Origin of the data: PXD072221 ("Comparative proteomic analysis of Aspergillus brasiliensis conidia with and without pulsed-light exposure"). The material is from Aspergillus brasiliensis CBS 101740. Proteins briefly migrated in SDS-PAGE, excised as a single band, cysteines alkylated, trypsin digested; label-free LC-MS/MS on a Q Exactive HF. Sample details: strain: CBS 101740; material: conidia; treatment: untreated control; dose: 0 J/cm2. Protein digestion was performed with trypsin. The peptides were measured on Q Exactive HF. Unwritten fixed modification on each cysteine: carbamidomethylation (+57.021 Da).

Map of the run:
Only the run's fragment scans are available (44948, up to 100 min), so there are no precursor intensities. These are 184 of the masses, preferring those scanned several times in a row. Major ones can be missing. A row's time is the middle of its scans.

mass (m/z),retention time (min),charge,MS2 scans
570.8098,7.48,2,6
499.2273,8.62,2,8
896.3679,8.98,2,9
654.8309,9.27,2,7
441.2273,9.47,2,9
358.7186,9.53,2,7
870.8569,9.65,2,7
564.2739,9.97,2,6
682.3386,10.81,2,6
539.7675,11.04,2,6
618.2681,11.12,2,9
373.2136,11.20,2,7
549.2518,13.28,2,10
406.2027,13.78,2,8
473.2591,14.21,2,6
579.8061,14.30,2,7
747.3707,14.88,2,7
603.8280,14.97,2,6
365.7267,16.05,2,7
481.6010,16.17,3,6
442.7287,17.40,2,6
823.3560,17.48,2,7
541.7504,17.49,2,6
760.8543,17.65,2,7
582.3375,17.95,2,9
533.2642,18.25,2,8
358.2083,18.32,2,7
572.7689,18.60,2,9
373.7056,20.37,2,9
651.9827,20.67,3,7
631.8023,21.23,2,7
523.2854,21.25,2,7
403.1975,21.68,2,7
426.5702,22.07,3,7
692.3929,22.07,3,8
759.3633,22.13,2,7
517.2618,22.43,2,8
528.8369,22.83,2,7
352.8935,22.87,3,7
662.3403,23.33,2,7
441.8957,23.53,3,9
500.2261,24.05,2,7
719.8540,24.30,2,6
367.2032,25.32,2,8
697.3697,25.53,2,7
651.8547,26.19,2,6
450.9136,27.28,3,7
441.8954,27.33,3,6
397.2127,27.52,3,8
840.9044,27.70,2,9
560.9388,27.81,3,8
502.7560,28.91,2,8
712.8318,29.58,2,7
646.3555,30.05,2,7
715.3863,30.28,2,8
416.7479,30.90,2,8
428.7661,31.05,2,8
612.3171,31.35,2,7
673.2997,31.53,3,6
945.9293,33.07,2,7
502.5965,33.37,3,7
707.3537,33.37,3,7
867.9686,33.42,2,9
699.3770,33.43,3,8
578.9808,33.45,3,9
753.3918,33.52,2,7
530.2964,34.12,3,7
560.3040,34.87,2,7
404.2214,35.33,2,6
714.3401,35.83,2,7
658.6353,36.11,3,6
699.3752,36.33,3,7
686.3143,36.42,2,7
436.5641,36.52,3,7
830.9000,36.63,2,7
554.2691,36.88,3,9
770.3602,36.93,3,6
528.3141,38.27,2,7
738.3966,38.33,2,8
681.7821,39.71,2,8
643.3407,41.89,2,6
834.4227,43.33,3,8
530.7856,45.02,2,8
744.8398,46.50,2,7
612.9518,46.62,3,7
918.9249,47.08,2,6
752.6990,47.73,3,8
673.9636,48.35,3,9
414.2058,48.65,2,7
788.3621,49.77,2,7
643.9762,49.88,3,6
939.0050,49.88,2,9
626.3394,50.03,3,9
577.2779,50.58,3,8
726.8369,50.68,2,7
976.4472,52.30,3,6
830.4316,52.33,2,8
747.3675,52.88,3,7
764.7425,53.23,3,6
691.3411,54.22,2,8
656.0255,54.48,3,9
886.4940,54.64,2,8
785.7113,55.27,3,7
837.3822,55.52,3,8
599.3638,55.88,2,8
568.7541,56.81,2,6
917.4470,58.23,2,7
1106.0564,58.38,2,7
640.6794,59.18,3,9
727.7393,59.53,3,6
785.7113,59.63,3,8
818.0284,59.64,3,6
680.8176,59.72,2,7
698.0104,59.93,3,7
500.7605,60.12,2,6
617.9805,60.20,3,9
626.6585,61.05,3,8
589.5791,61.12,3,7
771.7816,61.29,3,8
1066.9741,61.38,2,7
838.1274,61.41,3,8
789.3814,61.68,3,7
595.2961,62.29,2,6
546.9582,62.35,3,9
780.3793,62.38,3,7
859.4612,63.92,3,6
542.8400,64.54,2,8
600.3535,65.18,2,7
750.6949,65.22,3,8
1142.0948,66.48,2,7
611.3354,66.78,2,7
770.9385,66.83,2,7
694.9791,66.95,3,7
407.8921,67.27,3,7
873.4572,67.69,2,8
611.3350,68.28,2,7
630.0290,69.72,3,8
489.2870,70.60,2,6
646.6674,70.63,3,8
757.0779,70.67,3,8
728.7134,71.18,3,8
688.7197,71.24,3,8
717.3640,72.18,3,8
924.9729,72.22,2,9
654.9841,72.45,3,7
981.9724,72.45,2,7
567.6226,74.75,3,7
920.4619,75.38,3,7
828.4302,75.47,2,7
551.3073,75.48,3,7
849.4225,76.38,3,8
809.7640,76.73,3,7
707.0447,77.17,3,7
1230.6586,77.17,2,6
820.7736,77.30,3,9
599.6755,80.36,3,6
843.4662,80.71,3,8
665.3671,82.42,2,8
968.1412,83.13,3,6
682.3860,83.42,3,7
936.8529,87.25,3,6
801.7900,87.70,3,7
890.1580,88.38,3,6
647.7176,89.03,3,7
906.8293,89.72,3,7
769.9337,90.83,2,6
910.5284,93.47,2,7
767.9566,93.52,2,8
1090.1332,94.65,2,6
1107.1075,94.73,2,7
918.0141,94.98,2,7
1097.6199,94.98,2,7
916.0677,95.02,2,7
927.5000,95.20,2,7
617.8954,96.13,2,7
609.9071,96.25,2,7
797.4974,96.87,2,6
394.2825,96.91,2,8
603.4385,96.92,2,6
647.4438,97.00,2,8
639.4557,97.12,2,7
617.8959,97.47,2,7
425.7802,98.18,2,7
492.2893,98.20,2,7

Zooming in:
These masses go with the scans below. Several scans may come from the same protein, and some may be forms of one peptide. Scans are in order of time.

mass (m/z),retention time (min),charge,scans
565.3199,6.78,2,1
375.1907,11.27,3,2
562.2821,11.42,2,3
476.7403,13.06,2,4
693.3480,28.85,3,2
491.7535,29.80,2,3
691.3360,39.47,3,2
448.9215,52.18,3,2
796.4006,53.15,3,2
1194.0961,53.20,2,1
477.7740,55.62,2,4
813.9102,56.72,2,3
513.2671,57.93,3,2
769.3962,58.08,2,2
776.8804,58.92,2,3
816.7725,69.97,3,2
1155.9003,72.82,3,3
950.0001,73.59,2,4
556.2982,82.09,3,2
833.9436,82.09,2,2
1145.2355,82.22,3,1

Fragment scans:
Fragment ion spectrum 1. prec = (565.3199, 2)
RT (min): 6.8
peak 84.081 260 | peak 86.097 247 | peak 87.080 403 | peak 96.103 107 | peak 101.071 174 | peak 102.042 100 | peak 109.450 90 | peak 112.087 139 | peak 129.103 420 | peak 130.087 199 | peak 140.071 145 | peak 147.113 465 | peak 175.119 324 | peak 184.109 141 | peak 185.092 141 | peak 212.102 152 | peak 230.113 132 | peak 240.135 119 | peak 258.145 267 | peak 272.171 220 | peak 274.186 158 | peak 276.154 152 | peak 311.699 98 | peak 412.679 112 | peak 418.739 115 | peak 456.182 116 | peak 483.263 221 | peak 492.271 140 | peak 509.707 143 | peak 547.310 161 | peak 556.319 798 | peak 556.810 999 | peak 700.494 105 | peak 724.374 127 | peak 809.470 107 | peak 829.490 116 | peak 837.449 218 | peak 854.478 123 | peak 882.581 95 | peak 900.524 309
Identified fragments: 147.11 -> y1, 276.15 -> y2, 829.49 -> y7, 900.52 -> y8, 230.11 -> b2, 854.48 -> b8, 492.27 -> b9^2, 129.10 -> y1-H2O, 130.09 -> y1-NH3, 258.15 -> y2-H2O, 212.10 -> b2-H2O, 724.37 -> b7-NH3, 837.45 -> b8-NH3, 418.74 -> b8-H2O^2, 483.26 -> b9-H2O^2, 101.07 -> a1, 556.32 -> precursor-H2O^2, 556.81 -> precursor-NH3^2, 84.08 -> imm. K-NH3, 86.10 -> imm. L/I, 112.09 -> imm. R-NH3
Sequence: QTAANRVIEK 0.70
Source protein: Nephrocystin 3-like N-terminal domain-containing protein (ASPBRDRAFT_211648, A0A1L9U3L0), if the peptide is right

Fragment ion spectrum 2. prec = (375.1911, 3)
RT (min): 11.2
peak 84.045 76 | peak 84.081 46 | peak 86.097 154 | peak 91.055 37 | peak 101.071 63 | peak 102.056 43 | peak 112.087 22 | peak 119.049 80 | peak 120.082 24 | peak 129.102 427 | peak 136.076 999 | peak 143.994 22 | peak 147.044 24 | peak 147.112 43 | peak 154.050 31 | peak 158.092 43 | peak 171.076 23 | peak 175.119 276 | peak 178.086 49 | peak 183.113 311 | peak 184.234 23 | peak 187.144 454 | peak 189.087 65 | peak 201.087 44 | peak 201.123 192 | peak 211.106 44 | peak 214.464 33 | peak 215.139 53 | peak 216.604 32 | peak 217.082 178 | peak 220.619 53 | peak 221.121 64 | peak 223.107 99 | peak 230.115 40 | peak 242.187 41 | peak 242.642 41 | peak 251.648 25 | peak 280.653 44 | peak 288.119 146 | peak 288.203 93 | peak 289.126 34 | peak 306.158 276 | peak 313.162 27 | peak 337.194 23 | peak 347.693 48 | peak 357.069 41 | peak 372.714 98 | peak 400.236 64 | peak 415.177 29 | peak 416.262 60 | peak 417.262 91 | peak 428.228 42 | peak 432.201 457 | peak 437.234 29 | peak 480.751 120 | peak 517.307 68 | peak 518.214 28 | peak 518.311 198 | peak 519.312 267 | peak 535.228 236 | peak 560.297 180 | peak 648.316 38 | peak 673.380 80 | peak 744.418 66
Identified fragments: 175.12 -> y1, 432.20 -> y3, 216.60 -> y3^2, 560.30 -> y4, 280.65 -> y4^2, 673.38 -> y5, 337.19 -> y5^2, 744.42 -> y6, 372.71 -> y6^2, 437.23 -> y7^2, 480.75 -> y8^2, 158.09 -> y1-NH3, 415.18 -> y3-NH3, 428.23 -> y7-H2O^2, 223.11 -> a2, 288.12 -> internal SEA, 84.05 -> imm. E-H2O, 84.08 -> imm. K-NH3, 86.10 -> imm. L/I, 102.06 -> imm. E, 112.09 -> imm. R-NH3, 136.08 -> imm. Y
Sequence: YSEALKPCR 0.99
Source protein: Nephrocystin 3-like N-terminal domain-containing protein (ASPBRDRAFT_211648, A0A1L9U3L0)

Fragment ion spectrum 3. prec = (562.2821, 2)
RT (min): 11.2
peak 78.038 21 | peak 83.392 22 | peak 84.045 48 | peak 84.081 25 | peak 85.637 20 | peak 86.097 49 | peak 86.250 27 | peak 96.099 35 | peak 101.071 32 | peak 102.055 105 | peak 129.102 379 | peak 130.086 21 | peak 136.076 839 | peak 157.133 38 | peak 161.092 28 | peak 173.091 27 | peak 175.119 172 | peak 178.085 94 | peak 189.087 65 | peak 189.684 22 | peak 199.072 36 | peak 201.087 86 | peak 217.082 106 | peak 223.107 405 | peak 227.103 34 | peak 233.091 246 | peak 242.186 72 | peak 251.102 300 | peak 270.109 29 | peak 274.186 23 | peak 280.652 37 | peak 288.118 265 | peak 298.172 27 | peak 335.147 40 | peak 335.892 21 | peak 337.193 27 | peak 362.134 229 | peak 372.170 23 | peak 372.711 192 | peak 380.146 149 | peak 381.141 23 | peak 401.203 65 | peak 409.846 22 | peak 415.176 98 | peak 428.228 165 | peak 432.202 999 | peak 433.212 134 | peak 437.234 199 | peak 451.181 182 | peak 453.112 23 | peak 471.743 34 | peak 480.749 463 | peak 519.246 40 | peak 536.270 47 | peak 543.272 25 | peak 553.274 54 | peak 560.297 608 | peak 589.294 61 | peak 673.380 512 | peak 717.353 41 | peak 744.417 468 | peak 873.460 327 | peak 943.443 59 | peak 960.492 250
The same neutral mass as scan 2, at another charge and at about the same time. Shared peaks include that scan's y4, y4^2, y5, y5^2, y6, y6^2, y7^2 and y8^2.
Identified fragments: 175.12 -> y1, 335.15 -> y2, 432.20 -> y3, 560.30 -> y4, 280.65 -> y4^2, 673.38 -> y5, 337.19 -> y5^2, 744.42 -> y6, 372.71 -> y6^2, 873.46 -> y7, 437.23 -> y7^2, 960.49 -> y8, 480.75 -> y8^2, 251.10 -> b2, 380.15 -> b3, 451.18 -> b4, 415.18 -> y3-NH3, 543.27 -> y4-NH3, 428.23 -> y7-H2O^2, 471.74 -> y8-H2O^2, 233.09 -> b2-H2O, 362.13 -> b3-H2O, 223.11 -> a2, 553.27 -> precursor-H2O^2, 173.09 -> internal EA-CO, 189.09 -> internal SE-CO, 199.07 -> internal SE-H2O, 201.09 -> internal EA, 217.08 -> internal SE, 242.19 -> internal LK, 270.11 -> internal SEA-H2O, 288.12 -> internal SEA, 401.20 -> internal SEAL, 84.05 -> imm. E-H2O, 84.08 -> imm. K-NH3, 86.10 -> imm. L/I, 102.06 -> imm. E, 136.08 -> imm. Y
Sequence: YSEALKPCR 0.99
Source protein: Nephrocystin 3-like N-terminal domain-containing protein (ASPBRDRAFT_211648, A0A1L9U3L0)

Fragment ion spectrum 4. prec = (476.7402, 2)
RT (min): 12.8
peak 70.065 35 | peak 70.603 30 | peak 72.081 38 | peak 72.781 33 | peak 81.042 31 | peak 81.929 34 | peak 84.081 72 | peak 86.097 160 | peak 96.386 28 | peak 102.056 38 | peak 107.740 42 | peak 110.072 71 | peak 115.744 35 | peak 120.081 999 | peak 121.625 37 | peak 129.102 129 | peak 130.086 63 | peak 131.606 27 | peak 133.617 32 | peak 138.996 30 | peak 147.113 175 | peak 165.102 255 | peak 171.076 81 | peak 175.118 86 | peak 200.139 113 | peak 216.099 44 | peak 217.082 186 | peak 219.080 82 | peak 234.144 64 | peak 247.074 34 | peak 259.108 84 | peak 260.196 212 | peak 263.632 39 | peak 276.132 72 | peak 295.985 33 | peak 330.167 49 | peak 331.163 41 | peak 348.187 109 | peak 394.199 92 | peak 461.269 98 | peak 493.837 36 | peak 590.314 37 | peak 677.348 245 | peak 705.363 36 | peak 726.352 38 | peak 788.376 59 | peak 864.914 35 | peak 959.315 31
Identified fragments: 147.11 -> y1, 234.14 -> y2, 348.19 -> y3, 461.27 -> y4, 590.31 -> y5, 677.35 -> y6, 276.13 -> b2, 129.10 -> y1-H2O, 130.09 -> y1-NH3, 331.16 -> y3-NH3, 330.17 -> y6-H2O^2, 788.38 -> y7-NH3, 394.20 -> y7-H2O^2, 259.11 -> b2-NH3, 216.10 -> internal QS, 217.08 -> internal SE, 84.08 -> imm. K-NH3, 86.10 -> imm. L/I, 102.06 -> imm. E, 120.08 -> imm. F
Sequence: FQSEINSK 0.99
Source protein: Nephrocystin 3-like N-terminal domain-containing protein (ASPBRDRAFT_211648, A0A1L9U3L0)

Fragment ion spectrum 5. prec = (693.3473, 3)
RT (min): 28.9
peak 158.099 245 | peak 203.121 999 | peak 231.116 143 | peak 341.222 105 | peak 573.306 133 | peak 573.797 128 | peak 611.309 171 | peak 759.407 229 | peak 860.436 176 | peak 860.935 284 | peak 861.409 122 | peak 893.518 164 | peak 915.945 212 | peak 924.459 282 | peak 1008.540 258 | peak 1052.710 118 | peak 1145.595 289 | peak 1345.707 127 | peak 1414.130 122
Identified fragments: 893.52 -> y7, 1008.54 -> y8, 1145.60 -> y9, 573.31 -> y9^2, 1345.71 -> y11, 759.41 -> y13^2, 860.44 -> y15^2, 924.46 -> y16^2, 231.12 -> b2, 915.95 -> y16-NH3^2, 203.12 -> a2, 860.94 -> y15^2 13C
Sequence: MVQSDTASIHDVTVQYRK 0.90
Source protein: Nephrocystin 3-like N-terminal domain-containing protein (ASPBRDRAFT_211648, A0A1L9U3L0)

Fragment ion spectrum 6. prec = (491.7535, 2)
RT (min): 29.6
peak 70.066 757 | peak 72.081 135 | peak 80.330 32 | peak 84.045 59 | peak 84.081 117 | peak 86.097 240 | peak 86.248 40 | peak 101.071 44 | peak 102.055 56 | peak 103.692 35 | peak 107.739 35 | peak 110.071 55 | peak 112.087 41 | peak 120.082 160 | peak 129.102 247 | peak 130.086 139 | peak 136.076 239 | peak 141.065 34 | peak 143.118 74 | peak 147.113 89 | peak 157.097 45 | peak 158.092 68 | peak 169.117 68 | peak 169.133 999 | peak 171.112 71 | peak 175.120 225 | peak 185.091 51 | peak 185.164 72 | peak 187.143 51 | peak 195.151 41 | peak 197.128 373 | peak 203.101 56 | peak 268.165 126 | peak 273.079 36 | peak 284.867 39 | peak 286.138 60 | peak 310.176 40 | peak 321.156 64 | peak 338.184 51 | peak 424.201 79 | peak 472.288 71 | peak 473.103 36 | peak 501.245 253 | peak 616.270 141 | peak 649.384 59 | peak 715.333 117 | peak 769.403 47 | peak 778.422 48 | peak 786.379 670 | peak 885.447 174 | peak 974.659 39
Identified fragments: 175.12 -> y1, 338.18 -> y2, 501.25 -> y3, 616.27 -> y4, 715.33 -> y5, 786.38 -> y6, 885.45 -> y7, 197.13 -> b2, 268.17 -> b3, 158.09 -> y1-NH3, 321.16 -> y2-NH3, 169.13 -> a2, 143.12 -> internal VA-CO, 171.11 -> internal VA, 286.14 -> internal AVD, 70.07 -> imm. P, 72.08 -> imm. V, 112.09 -> imm. R-NH3, 136.08 -> imm. Y
Sequence: PVAVDYYR 0.99
Source protein: Nephrocystin 3-like N-terminal domain-containing protein (ASPBRDRAFT_211648, A0A1L9U3L0)

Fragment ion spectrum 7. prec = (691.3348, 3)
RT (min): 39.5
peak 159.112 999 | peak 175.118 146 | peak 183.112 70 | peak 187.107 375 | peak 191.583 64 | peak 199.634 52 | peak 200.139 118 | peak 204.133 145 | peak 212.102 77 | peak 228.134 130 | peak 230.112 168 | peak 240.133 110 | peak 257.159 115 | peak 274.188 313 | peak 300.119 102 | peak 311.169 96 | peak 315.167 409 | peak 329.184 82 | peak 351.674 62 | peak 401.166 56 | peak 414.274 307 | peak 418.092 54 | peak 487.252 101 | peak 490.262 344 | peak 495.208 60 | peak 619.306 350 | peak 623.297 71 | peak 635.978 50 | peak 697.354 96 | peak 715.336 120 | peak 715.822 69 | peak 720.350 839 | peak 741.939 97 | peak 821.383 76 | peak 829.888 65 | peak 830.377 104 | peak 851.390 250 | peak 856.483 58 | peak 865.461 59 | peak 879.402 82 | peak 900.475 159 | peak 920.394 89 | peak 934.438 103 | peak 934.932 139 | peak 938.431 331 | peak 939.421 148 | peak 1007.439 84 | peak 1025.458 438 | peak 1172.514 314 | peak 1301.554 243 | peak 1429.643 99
Identified fragments: 175.12 -> y1, 274.19 -> y2, 490.26 -> y4, 619.31 -> y5, 720.35 -> y6, 851.39 -> y7, 938.43 -> y8, 1025.46 -> y9, 1172.51 -> y10, 1301.55 -> y11, 1429.64 -> y12, 715.34 -> y12^2, 829.89 -> y14^2, 187.11 -> b2, 315.17 -> b3, 900.48 -> b8, 257.16 -> y2-NH3, 351.67 -> y6-H2O^2, 1007.44 -> y9-H2O, 821.38 -> y14-NH3^2, 934.44 -> y16-H2O^2, 934.93 -> y16-NH3^2, 159.11 -> a2, 200.14 -> internal VQ-CO, 212.10 -> internal TQ-H2O, 228.13 -> internal VQ, 230.11 -> internal TQ, 311.17 -> internal QVT-H2O, 329.18 -> internal QVT, 487.25 -> internal TQKE
Sequence: SVQVTQKEFSSMTESEVR 0.99
Source protein: Nephrocystin 3-like N-terminal domain-containing protein (ASPBRDRAFT_211648, A0A1L9U3L0)

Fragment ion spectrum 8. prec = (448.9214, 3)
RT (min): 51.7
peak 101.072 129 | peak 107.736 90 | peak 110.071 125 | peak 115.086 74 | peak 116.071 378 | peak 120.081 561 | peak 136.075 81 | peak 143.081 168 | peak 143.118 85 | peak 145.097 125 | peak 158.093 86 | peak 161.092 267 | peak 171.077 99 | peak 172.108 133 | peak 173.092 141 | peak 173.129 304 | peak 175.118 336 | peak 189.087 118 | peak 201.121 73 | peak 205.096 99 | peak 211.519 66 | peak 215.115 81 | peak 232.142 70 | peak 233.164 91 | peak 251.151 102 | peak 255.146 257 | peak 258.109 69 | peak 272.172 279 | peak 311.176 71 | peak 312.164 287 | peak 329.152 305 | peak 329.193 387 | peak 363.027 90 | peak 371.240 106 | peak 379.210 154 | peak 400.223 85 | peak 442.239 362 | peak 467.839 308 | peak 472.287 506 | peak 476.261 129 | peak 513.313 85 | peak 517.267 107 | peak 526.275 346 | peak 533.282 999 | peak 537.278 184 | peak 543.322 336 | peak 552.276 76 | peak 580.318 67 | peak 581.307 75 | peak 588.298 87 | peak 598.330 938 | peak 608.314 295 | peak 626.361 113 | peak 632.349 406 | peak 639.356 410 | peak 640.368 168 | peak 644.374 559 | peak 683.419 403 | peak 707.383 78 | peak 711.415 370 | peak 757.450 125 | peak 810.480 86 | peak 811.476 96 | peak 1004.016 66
Identified fragments: 175.12 -> y1, 272.17 -> y2, 371.24 -> y3, 472.29 -> y4, 543.32 -> y5, 644.37 -> y6, 757.45 -> y7, 189.09 -> b2, 517.27 -> b5, 588.30 -> b6, 158.09 -> y1-NH3, 255.15 -> y2-NH3, 626.36 -> y6-H2O, 810.48 -> y8-H2O, 811.48 -> y8-NH3, 171.08 -> b2-H2O, 258.11 -> b3-H2O, 161.09 -> a2, 101.07 -> imm. Q
Sequence: STSLQALTATVPR 0.99
Source protein: Nephrocystin 3-like N-terminal domain-containing protein (ASPBRDRAFT_211648, A0A1L9U3L0)
Likely co-fragmented peptide: RGDIVGIVGFPGR, charge 3, m/z 448.26; its peaks: 232.14 -> y2, 329.19 -> y3, 442.24 -> b4, 476.26 -> y4, 533.28 -> y5, 598.33 -> b6, 632.35 -> y6, 711.42 -> b7

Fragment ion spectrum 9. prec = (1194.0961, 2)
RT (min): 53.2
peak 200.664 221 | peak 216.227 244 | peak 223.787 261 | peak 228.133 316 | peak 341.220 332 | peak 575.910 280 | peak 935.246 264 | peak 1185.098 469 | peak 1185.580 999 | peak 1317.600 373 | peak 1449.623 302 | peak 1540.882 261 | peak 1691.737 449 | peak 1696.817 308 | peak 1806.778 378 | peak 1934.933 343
Identified fragments: 1317.60 -> y12, 228.13 -> b2, 341.22 -> b3, 1185.10 -> precursor-H2O^2, 1185.58 -> precursor-NH3^2
Sequence: QVILKDTSNASSFGFDVTSSQR 0.60
Source protein: Nephrocystin 3-like N-terminal domain-containing protein (ASPBRDRAFT_211648, A0A1L9U3L0), if the peptide is right

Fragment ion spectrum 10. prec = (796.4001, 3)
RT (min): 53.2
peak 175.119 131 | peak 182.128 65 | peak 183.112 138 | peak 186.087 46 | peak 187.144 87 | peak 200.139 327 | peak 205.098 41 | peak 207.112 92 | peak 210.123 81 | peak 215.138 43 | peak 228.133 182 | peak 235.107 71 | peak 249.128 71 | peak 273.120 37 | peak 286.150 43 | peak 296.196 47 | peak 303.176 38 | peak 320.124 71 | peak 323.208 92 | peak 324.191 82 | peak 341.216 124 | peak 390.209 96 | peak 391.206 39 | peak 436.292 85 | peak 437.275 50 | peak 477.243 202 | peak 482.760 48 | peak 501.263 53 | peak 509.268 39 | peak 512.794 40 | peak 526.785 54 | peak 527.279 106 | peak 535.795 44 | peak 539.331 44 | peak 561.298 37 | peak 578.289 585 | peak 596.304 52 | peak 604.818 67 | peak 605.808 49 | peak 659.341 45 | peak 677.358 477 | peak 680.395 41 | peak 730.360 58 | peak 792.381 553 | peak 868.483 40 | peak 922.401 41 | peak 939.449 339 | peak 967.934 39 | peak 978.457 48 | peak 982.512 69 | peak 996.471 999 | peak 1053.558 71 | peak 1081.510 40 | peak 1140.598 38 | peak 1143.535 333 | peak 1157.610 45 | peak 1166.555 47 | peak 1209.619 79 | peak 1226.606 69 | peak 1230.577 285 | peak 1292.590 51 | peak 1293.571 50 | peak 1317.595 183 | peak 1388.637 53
Identified fragments: 175.12 -> y1, 303.18 -> y2, 390.21 -> y3, 477.24 -> y4, 578.29 -> y5, 677.36 -> y6, 792.38 -> y7, 939.45 -> y8, 996.47 -> y9, 1143.54 -> y10, 1230.58 -> y11, 1317.60 -> y12, 1388.64 -> y13, 228.13 -> b2, 341.22 -> b3, 535.80 -> b10^2, 1157.61 -> b11, 286.15 -> y2-NH3, 659.34 -> y6-H2O, 978.46 -> y9-H2O, 210.12 -> b2-H2O, 323.21 -> b3-H2O, 324.19 -> b3-NH3, 436.29 -> b4-H2O, 437.28 -> b4-NH3, 680.40 -> b6-NH3, 868.48 -> b8-NH3, 982.51 -> b9-NH3, 1053.56 -> b10-NH3, 526.79 -> b10-H2O^2, 527.28 -> b10-NH3^2, 1140.60 -> b11-NH3, 200.14 -> a2, 186.09 -> internal NA, 205.10 -> internal FG, 207.11 -> internal SF-CO, 235.11 -> internal SF, 273.12 -> internal SNA, 320.12 -> internal GFD
Sequence: QVILKDTSNASSFGFDVTSSQR 0.99
Source protein: Nephrocystin 3-like N-terminal domain-containing protein (ASPBRDRAFT_211648, A0A1L9U3L0)

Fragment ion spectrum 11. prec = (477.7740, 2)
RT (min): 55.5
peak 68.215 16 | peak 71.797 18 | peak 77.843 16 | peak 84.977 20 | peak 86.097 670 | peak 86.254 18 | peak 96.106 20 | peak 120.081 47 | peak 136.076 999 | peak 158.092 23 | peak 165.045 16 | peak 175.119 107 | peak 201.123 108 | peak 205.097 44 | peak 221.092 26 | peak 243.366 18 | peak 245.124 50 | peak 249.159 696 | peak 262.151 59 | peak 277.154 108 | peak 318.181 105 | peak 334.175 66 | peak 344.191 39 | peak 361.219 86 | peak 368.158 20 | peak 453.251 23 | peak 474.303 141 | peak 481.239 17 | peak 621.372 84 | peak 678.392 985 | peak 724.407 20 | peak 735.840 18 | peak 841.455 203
Identified fragments: 175.12 -> y1, 262.15 -> y2, 361.22 -> y3, 474.30 -> y4, 621.37 -> y5, 678.39 -> y6, 841.46 -> y7, 277.15 -> b2, 334.18 -> b3, 481.24 -> b4, 158.09 -> y1-NH3, 245.12 -> y2-NH3, 344.19 -> y3-NH3, 249.16 -> a2, 453.25 -> a4, 205.10 -> internal GF, 221.09 -> internal YG, 318.18 -> internal GFL, 368.16 -> internal YGF, 86.10 -> imm. L/I, 120.08 -> imm. F, 136.08 -> imm. Y
Sequence: LYGFLVSR 0.99
Source protein: Nephrocystin 3-like N-terminal domain-containing protein (ASPBRDRAFT_211648, A0A1L9U3L0)

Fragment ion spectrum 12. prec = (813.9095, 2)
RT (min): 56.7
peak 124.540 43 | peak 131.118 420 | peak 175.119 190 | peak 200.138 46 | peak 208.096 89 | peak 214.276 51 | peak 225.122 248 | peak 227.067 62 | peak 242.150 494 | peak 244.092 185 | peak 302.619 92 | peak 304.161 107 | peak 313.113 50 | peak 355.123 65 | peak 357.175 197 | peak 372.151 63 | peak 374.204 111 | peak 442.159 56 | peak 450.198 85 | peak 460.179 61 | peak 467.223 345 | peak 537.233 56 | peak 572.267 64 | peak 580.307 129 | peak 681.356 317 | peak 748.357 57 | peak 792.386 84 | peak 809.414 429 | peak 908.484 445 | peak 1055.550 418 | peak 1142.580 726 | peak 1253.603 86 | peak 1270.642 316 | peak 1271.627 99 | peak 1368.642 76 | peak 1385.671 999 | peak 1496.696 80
Identified fragments: 175.12 -> y1, 304.16 -> y2, 467.22 -> y3, 580.31 -> y4, 681.36 -> y5, 809.41 -> y6, 908.48 -> y7, 1055.55 -> y8, 1142.58 -> y9, 1270.64 -> y10, 1385.67 -> y11, 242.15 -> b2, 357.18 -> b3, 572.27 -> b5, 450.20 -> y3-NH3, 792.39 -> y6-NH3, 1253.60 -> y10-NH3, 1368.64 -> y11-NH3, 1496.70 -> y12-NH3, 748.36 -> y12-H2O^2, 225.12 -> b2-NH3, 244.09 -> internal QD, 372.15 -> internal QDQ
Sequence: LQDQSFVQTIYER 0.99
Source protein: Nephrocystin 3-like N-terminal domain-containing protein (ASPBRDRAFT_211648, A0A1L9U3L0)

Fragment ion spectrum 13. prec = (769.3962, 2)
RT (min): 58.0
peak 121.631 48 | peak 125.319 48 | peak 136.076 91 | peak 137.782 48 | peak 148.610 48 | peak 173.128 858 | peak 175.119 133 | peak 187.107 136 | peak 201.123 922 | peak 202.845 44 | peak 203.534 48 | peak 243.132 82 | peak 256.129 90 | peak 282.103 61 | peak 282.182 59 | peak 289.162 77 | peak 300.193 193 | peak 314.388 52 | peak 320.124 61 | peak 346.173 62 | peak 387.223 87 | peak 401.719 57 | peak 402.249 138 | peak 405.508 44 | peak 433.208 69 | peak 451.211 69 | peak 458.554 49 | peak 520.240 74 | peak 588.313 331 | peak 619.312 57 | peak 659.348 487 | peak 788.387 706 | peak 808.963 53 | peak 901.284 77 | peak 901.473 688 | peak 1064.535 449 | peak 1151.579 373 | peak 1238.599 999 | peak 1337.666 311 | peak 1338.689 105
Identified fragments: 175.12 -> y1, 289.16 -> y2, 402.25 -> y3, 588.31 -> y5, 659.35 -> y6, 788.39 -> y7, 901.47 -> y8, 1064.54 -> y9, 1238.60 -> y11, 1337.67 -> y12, 201.12 -> b2, 300.19 -> b3, 387.22 -> b4, 282.18 -> b3-H2O, 619.31 -> b6-H2O, 173.13 -> a2, 187.11 -> internal VS, 243.13 -> internal IE, 136.08 -> imm. Y
Sequence: SIVSSYIEAGEINR 0.99
Source protein: Nephrocystin 3-like N-terminal domain-containing protein (ASPBRDRAFT_211648, A0A1L9U3L0)

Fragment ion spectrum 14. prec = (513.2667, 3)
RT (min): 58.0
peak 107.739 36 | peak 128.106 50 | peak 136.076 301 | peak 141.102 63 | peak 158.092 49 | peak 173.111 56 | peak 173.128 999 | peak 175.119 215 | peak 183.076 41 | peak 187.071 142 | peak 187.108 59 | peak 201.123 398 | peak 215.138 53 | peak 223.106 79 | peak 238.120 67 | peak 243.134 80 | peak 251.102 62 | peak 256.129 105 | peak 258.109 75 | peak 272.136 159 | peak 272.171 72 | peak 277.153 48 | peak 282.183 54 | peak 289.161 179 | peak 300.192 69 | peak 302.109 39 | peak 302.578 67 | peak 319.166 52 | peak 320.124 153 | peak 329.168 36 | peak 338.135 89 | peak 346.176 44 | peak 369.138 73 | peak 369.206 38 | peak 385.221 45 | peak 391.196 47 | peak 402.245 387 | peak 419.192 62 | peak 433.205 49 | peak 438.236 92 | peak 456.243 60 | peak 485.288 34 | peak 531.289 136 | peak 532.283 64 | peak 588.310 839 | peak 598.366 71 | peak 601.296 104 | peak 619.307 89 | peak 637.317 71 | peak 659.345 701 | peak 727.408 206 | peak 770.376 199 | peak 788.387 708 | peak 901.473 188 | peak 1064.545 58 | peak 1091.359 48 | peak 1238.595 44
Same neutral mass as scan 13, in a different charge state and at about the same time. Shared peaks include scan 13's y2, y3, y5, y6, y7, y8, y9 and y11.
Identified fragments: 175.12 -> y1, 289.16 -> y2, 402.25 -> y3, 531.29 -> y4, 588.31 -> y5, 659.35 -> y6, 788.39 -> y7, 901.47 -> y8, 1064.55 -> y9, 1238.60 -> y11, 201.12 -> b2, 300.19 -> b3, 637.32 -> b6, 158.09 -> y1-NH3, 272.14 -> y2-NH3, 385.22 -> y3-NH3, 770.38 -> y7-H2O, 282.18 -> b3-H2O, 456.24 -> b5-H2O, 619.31 -> b6-H2O, 173.13 -> a2, 187.07 -> internal GE, 187.11 -> internal VS, 215.14 -> internal IE-CO, 223.11 -> internal SY-CO, 243.13 -> internal IE, 251.10 -> internal SY, 258.11 -> internal EAG, 277.15 -> internal YI, 320.12 -> internal SSY-H2O, 338.14 -> internal SSY, 136.08 -> imm. Y
Sequence: SIVSSYIEAGEINR 0.99
Source protein: Nephrocystin 3-like N-terminal domain-containing protein (ASPBRDRAFT_211648, A0A1L9U3L0)

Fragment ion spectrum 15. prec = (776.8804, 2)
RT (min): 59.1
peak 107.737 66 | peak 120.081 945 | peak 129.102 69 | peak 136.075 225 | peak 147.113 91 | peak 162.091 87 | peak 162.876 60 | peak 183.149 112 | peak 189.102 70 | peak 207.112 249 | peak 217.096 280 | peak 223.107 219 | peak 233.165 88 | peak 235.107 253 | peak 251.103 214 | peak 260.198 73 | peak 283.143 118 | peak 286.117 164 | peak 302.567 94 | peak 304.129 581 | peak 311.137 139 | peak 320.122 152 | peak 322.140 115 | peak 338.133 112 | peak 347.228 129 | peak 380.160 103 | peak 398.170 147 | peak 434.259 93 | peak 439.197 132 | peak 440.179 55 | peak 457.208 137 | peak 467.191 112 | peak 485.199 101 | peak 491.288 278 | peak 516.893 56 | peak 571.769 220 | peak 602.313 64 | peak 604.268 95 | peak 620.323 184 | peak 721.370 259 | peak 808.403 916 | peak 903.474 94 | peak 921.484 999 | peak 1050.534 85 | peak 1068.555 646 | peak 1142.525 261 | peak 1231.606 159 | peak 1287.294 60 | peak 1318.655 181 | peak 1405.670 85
Identified fragments: 147.11 -> y1, 260.20 -> y2, 347.23 -> y3, 434.26 -> y4, 491.29 -> y5, 620.32 -> y6, 721.37 -> y7, 808.40 -> y8, 921.48 -> y9, 1068.56 -> y10, 1231.61 -> y11, 1318.66 -> y12, 1405.67 -> y13, 235.11 -> b2, 322.14 -> b3, 485.20 -> b4, 129.10 -> y1-H2O, 602.31 -> y6-H2O, 903.47 -> y9-H2O, 1050.53 -> y10-H2O, 217.10 -> b2-H2O, 304.13 -> b3-H2O, 467.19 -> b4-H2O, 207.11 -> a2, 457.21 -> a4, 223.11 -> internal SY-CO, 251.10 -> internal SY, 283.14 -> internal YF-CO, 311.14 -> internal YF, 320.12 -> internal SSY-H2O, 338.13 -> internal SSY, 380.16 -> internal SYF-H2O, 398.17 -> internal SYF, 120.08 -> imm. F, 136.08 -> imm. Y
Sequence: FSSYFLSTEGSSLK 0.99
Source protein: Nephrocystin 3-like N-terminal domain-containing protein (ASPBRDRAFT_211648, A0A1L9U3L0)

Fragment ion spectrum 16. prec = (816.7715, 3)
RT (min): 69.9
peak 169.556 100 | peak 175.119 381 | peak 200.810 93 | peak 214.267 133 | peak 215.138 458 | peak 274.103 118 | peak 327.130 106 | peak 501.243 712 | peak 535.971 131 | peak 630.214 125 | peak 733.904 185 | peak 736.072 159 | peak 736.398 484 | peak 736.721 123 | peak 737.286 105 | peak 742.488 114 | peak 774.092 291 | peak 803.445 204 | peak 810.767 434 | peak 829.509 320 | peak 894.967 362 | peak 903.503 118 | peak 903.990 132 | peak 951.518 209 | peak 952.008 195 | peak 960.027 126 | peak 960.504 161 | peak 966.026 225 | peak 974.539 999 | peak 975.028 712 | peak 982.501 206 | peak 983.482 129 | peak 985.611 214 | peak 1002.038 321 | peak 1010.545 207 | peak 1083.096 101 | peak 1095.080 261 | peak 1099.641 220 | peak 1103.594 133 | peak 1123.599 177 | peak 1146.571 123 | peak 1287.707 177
Identified fragments: 175.12 -> y1, 501.24 -> y3, 982.50 -> y8, 803.45 -> y13^2, 960.03 -> y16^2, 1010.55 -> y17^2, 1103.59 -> y18^2, 733.90 -> b12^2, 974.54 -> b17^2, 894.97 -> y15-NH3^2, 951.52 -> y16-NH3^2, 1002.04 -> y17-NH3^2, 1095.08 -> y18-NH3^2, 966.03 -> b17-NH3^2, 215.14 -> a2, 810.77 -> precursor-H2O^3
Sequence: ELWTLAELTRPRPVAVDYYR 0.90
Source protein: Nephrocystin 3-like N-terminal domain-containing protein (ASPBRDRAFT_211648, A0A1L9U3L0)

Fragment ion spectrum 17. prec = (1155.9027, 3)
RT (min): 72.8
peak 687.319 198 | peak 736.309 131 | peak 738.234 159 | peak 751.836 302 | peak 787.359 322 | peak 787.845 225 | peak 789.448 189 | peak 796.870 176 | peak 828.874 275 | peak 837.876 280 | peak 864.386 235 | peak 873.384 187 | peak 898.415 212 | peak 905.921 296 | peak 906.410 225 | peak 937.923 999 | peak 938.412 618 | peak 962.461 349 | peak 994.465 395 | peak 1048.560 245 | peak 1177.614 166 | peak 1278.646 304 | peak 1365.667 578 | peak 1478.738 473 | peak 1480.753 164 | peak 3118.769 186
Identified fragments: 789.45 -> y8, 1048.56 -> y11, 1177.61 -> y12, 1278.65 -> y13, 1365.67 -> y14, 898.42 -> b8, 687.32 -> b12^2, 751.84 -> b13^2, 787.36 -> b14^2, 837.88 -> b15^2, 873.38 -> b16^2, 937.92 -> b17^2, 994.47 -> b18^2, 828.87 -> b15-H2O^2, 864.39 -> b16-H2O^2
Sequence: RGETHM[+15.9949]AVSM[+15.9949]LQEATAEILSTETSATQLSAAAK 0.90
Source protein: Nephrocystin 3-like N-terminal domain-containing protein (ASPBRDRAFT_211648, A0A1L9U3L0)

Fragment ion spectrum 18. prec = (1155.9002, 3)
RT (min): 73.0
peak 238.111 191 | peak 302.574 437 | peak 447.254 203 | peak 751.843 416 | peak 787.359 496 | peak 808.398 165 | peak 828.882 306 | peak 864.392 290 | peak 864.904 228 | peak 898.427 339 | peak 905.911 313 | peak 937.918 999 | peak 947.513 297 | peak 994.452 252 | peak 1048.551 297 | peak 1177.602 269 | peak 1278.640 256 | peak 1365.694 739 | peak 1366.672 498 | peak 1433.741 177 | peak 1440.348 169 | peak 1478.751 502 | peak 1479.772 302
Same precursor as scan 17 and at about the same time. Recurring here: that scan's b13^2, b14^2, b17^2, b18^2, y11, y12, y13 and y14.
Identified fragments: 447.25 -> y5, 947.51 -> y10, 1048.55 -> y11, 1177.60 -> y12, 1278.64 -> y13, 1365.69 -> y14, 1478.75 -> y15, 898.43 -> b8, 751.84 -> b13^2, 787.36 -> b14^2, 937.92 -> b17^2, 994.45 -> b18^2, 828.88 -> b15-H2O^2, 864.39 -> b16-H2O^2, 864.90 -> b16-NH3^2
Sequence: RGETHM[+15.9949]AVSM[+15.9949]LQEATAEILSTETSATQLSAAAK 0.90
Source protein: Nephrocystin 3-like N-terminal domain-containing protein (ASPBRDRAFT_211648, A0A1L9U3L0)

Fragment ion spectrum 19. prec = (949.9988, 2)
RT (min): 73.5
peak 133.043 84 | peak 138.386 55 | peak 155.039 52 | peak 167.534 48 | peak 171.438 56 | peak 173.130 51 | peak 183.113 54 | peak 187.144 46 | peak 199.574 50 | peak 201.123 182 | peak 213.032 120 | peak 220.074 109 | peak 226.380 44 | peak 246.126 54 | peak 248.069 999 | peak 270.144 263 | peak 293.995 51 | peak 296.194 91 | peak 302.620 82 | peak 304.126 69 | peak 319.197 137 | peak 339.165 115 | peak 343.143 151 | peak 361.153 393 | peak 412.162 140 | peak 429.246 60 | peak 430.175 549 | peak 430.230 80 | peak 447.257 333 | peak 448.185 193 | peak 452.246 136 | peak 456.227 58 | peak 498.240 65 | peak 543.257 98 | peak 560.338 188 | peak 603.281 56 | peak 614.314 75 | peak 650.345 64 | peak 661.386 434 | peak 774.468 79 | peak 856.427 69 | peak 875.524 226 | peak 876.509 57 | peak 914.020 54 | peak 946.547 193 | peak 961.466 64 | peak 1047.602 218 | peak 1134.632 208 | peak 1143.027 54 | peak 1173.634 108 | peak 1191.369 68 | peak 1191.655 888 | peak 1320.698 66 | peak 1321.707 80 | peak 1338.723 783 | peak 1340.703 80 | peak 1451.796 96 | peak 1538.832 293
Identified fragments: 319.20 -> y3, 447.26 -> y4, 560.34 -> y5, 661.39 -> y6, 774.47 -> y7, 875.52 -> y8, 946.55 -> y9, 1047.60 -> y10, 1134.63 -> y11, 1191.66 -> y12, 1338.72 -> y13, 1451.80 -> y14, 1538.83 -> y15, 248.07 -> b2, 361.15 -> b3, 448.19 -> b4, 429.25 -> y4-H2O, 430.23 -> y4-NH3, 1173.63 -> y12-H2O, 1321.71 -> y13-NH3, 343.14 -> b3-H2O, 430.18 -> b4-H2O, 543.26 -> b5-H2O, 220.07 -> a2, 173.13 -> internal IS-CO, 183.11 -> internal IS-H2O, 201.12 -> internal IS, 133.04 -> imm. C(cam)
Sequence: SCISLFGSTATITIQATK 0.99
Source protein: Nephrocystin 3-like N-terminal domain-containing protein (ASPBRDRAFT_211648, A0A1L9U3L0)

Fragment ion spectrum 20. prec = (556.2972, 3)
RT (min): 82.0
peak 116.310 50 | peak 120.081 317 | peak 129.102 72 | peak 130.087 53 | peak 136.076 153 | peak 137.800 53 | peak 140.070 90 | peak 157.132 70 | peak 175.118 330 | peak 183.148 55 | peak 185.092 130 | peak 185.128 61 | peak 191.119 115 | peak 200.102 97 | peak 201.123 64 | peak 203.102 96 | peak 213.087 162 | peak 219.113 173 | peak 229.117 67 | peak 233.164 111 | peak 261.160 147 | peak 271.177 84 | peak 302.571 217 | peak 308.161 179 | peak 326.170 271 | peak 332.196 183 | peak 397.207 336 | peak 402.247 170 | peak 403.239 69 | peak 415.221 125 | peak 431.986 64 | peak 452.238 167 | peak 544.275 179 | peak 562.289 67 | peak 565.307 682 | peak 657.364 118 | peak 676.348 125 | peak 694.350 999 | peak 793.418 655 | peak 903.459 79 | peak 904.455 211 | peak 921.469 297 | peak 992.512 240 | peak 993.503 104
Identified fragments: 175.12 -> y1, 402.25 -> y3, 565.31 -> y4, 694.35 -> y5, 793.42 -> y6, 397.21 -> y6^2, 921.47 -> y7, 992.51 -> y8, 415.22 -> b4, 562.29 -> b5, 271.18 -> y2-NH3, 676.35 -> y5-H2O, 903.46 -> y7-H2O, 904.46 -> y7-NH3, 452.24 -> y7-H2O^2, 213.09 -> b2-H2O, 326.17 -> b3-H2O, 544.28 -> b5-H2O, 657.36 -> b6-H2O, 203.10 -> a2, 157.13 -> internal LA-CO, 185.13 -> internal LA, 191.12 -> internal AF-CO, 200.10 -> internal AQ, 201.12 -> internal VE-CO, 219.11 -> internal AF, 229.12 -> internal VE, 233.16 -> internal FL-CO, 261.16 -> internal FL, 332.20 -> internal LAF, 120.08 -> imm. F, 136.08 -> imm. Y
Sequence: ETLAFLAQVEYNLR 0.99
Source protein: Nephrocystin 3-like N-terminal domain-containing protein (ASPBRDRAFT_211648, A0A1L9U3L0)

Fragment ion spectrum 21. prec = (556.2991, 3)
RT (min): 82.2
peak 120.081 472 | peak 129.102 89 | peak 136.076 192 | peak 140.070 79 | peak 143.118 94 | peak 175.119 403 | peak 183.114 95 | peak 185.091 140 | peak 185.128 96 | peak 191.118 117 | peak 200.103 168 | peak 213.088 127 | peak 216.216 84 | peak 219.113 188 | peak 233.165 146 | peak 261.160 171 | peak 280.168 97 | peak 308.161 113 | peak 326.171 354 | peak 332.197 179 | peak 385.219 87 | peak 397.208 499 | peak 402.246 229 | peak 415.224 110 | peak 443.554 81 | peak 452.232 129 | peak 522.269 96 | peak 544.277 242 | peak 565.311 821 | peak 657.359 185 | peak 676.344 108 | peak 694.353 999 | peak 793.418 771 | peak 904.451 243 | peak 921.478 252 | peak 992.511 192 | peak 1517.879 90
Same precursor as scan 20 and at about the same time. Recurring here: that scan's y1, y3, y4, y5, y6, y6^2, y7 and y8.
Identified fragments: 175.12 -> y1, 402.25 -> y3, 565.31 -> y4, 694.35 -> y5, 793.42 -> y6, 397.21 -> y6^2, 921.48 -> y7, 992.51 -> y8, 415.22 -> b4, 385.22 -> y3-NH3, 676.34 -> y5-H2O, 904.45 -> y7-NH3, 452.23 -> y7-H2O^2, 213.09 -> b2-H2O, 326.17 -> b3-H2O, 544.28 -> b5-H2O, 657.36 -> b6-H2O, 185.13 -> internal LA, 191.12 -> internal AF-CO, 200.10 -> internal AQ, 219.11 -> internal AF, 233.17 -> internal FL-CO, 261.16 -> internal FL, 332.20 -> internal LAF, 120.08 -> imm. F, 136.08 -> imm. Y
Sequence: ETLAFLAQVEYNLR 0.99
Source protein: Nephrocystin 3-like N-terminal domain-containing protein (ASPBRDRAFT_211648, A0A1L9U3L0)

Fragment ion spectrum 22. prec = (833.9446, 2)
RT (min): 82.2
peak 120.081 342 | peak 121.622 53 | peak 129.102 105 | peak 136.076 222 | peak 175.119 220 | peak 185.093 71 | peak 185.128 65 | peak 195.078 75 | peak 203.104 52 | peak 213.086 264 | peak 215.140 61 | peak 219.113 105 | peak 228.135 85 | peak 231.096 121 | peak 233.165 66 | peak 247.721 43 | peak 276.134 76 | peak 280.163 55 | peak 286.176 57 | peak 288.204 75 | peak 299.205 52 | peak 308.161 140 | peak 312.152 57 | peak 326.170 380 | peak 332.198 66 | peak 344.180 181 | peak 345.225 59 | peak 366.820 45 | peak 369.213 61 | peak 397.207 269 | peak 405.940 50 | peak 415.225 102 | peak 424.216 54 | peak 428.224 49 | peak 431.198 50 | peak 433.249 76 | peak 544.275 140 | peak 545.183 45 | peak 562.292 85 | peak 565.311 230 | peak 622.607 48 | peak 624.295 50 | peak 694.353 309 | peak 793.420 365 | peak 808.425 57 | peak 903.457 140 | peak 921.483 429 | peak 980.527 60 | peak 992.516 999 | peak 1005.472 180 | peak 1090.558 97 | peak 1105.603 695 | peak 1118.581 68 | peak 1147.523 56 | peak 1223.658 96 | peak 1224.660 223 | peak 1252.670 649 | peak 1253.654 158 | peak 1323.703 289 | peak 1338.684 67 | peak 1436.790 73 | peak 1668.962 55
The same neutral mass as scan 21, at another charge and at about the same time. The peaks in common include scan 21's b4, y1, y4, y5, y6, y7 and y8.
Identified fragments: 175.12 -> y1, 288.20 -> y2, 565.31 -> y4, 694.35 -> y5, 793.42 -> y6, 921.48 -> y7, 992.52 -> y8, 1105.60 -> y9, 1252.67 -> y10, 1323.70 -> y11, 1436.79 -> y12, 231.10 -> b2, 344.18 -> b3, 415.23 -> b4, 562.29 -> b5, 903.46 -> y7-H2O, 213.09 -> b2-H2O, 326.17 -> b3-H2O, 397.21 -> b4-H2O, 544.28 -> b5-H2O, 203.10 -> a2, 185.13 -> internal LA, 215.14 -> internal TL, 219.11 -> internal AF, 228.14 -> internal QV, 286.18 -> internal TLA, 332.20 -> internal LAF, 120.08 -> imm. F, 136.08 -> imm. Y
Sequence: ETLAFLAQVEYNLR 0.99
Source protein: Nephrocystin 3-like N-terminal domain-containing protein (ASPBRDRAFT_211648, A0A1L9U3L0)

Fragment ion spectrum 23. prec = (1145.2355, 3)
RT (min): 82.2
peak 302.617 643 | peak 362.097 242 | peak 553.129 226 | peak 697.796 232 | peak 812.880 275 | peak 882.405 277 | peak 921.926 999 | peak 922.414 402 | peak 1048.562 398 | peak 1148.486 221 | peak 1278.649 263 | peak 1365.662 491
Compared with scan 18, this peptide measures about 31.99 Da lighter. The peaks in common include scan 18's y11 and y13. Shifted by that mass, divided by the ion's charge: that scan's b17^2 to 921.93.
Identified fragments: 1048.56 -> y11, 1278.65 -> y13, 1365.66 -> y14, 921.93 -> b17^2, 812.88 -> b15-H2O^2
Sequence: RGETHMAVSMLQEATAEILSTETSATQLSAAAK 0.60
Source protein: Nephrocystin 3-like N-terminal domain-containing protein (ASPBRDRAFT_211648, A0A1L9U3L0), if the peptide is right

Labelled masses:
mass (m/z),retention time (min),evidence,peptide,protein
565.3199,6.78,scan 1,QTAANRVIEK (uncertain),"Nephrocystin 3-like N-terminal domain-containing protein (A0A1L9U3L0), if the peptide is right"
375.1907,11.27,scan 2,YSEALKPCR,Nephrocystin 3-like N-terminal domain-containing protein (A0A1L9U3L0)
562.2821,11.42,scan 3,YSEALKPCR,Nephrocystin 3-like N-terminal domain-containing protein (A0A1L9U3L0)
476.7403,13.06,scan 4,FQSEINSK,Nephrocystin 3-like N-terminal domain-containing protein (A0A1L9U3L0)
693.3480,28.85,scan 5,MVQSDTASIHDVTVQYRK,Nephrocystin 3-like N-terminal domain-containing protein (A0A1L9U3L0)
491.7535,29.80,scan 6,PVAVDYYR,Nephrocystin 3-like N-terminal domain-containing protein (A0A1L9U3L0)
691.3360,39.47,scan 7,SVQVTQKEFSSMTESEVR,Nephrocystin 3-like N-terminal domain-containing protein (A0A1L9U3L0)
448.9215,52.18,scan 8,STSLQALTATVPR,Nephrocystin 3-like N-terminal domain-containing protein (A0A1L9U3L0)
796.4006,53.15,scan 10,QVILKDTSNASSFGFDVTSSQR,Nephrocystin 3-like N-terminal domain-containing protein (A0A1L9U3L0)
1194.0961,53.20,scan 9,QVILKDTSNASSFGFDVTSSQR (uncertain),"Nephrocystin 3-like N-terminal domain-containing protein (A0A1L9U3L0), if the peptide is right"
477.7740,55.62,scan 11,LYGFLVSR,Nephrocystin 3-like N-terminal domain-containing protein (A0A1L9U3L0)
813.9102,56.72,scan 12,LQDQSFVQTIYER,Nephrocystin 3-like N-terminal domain-containing protein (A0A1L9U3L0)
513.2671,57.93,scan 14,SIVSSYIEAGEINR,Nephrocystin 3-like N-terminal domain-containing protein (A0A1L9U3L0)
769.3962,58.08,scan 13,SIVSSYIEAGEINR,Nephrocystin 3-like N-terminal domain-containing protein (A0A1L9U3L0)
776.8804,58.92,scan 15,FSSYFLSTEGSSLK,Nephrocystin 3-like N-terminal domain-containing protein (A0A1L9U3L0)
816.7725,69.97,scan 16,ELWTLAELTRPRPVAVDYYR,Nephrocystin 3-like N-terminal domain-containing protein (A0A1L9U3L0)
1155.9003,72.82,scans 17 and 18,RGETHM[+15.9949]AVSM[+15.9949]LQEATAEILSTETSATQLSAAAK,Nephrocystin 3-like N-terminal domain-containing protein (A0A1L9U3L0)
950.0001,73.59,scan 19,SCISLFGSTATITIQATK,Nephrocystin 3-like N-terminal domain-containing protein (A0A1L9U3L0)
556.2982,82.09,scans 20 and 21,ETLAFLAQVEYNLR,Nephrocystin 3-like N-terminal domain-containing protein (A0A1L9U3L0)
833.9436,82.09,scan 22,ETLAFLAQVEYNLR,Nephrocystin 3-like N-terminal domain-containing protein (A0A1L9U3L0)
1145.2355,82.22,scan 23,RGETHMAVSMLQEATAEILSTETSATQLSAAAK (uncertain),"Nephrocystin 3-like N-terminal domain-containing protein (A0A1L9U3L0), if the peptide is right"

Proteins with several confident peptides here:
- Scans 2, 3, 4, 5, 6, 7, 8, 10, 11, 12, 13, 14, 15, 16, 17, 18, 19, 20, 21 and 22: 15 peptides of Nephrocystin 3-like N-terminal domain-containing protein (ASPBRDRAFT_211648, A0A1L9U3L0). These scans cover residues 1265-1284, 1318-1326, 1341-1353, 1360-1395, 1445-1462, 1500-1546, 1557-1592, 1618-1646 and 1659-1672 of its 2059 residues. Scans 1, 9 and 23 may belong here too.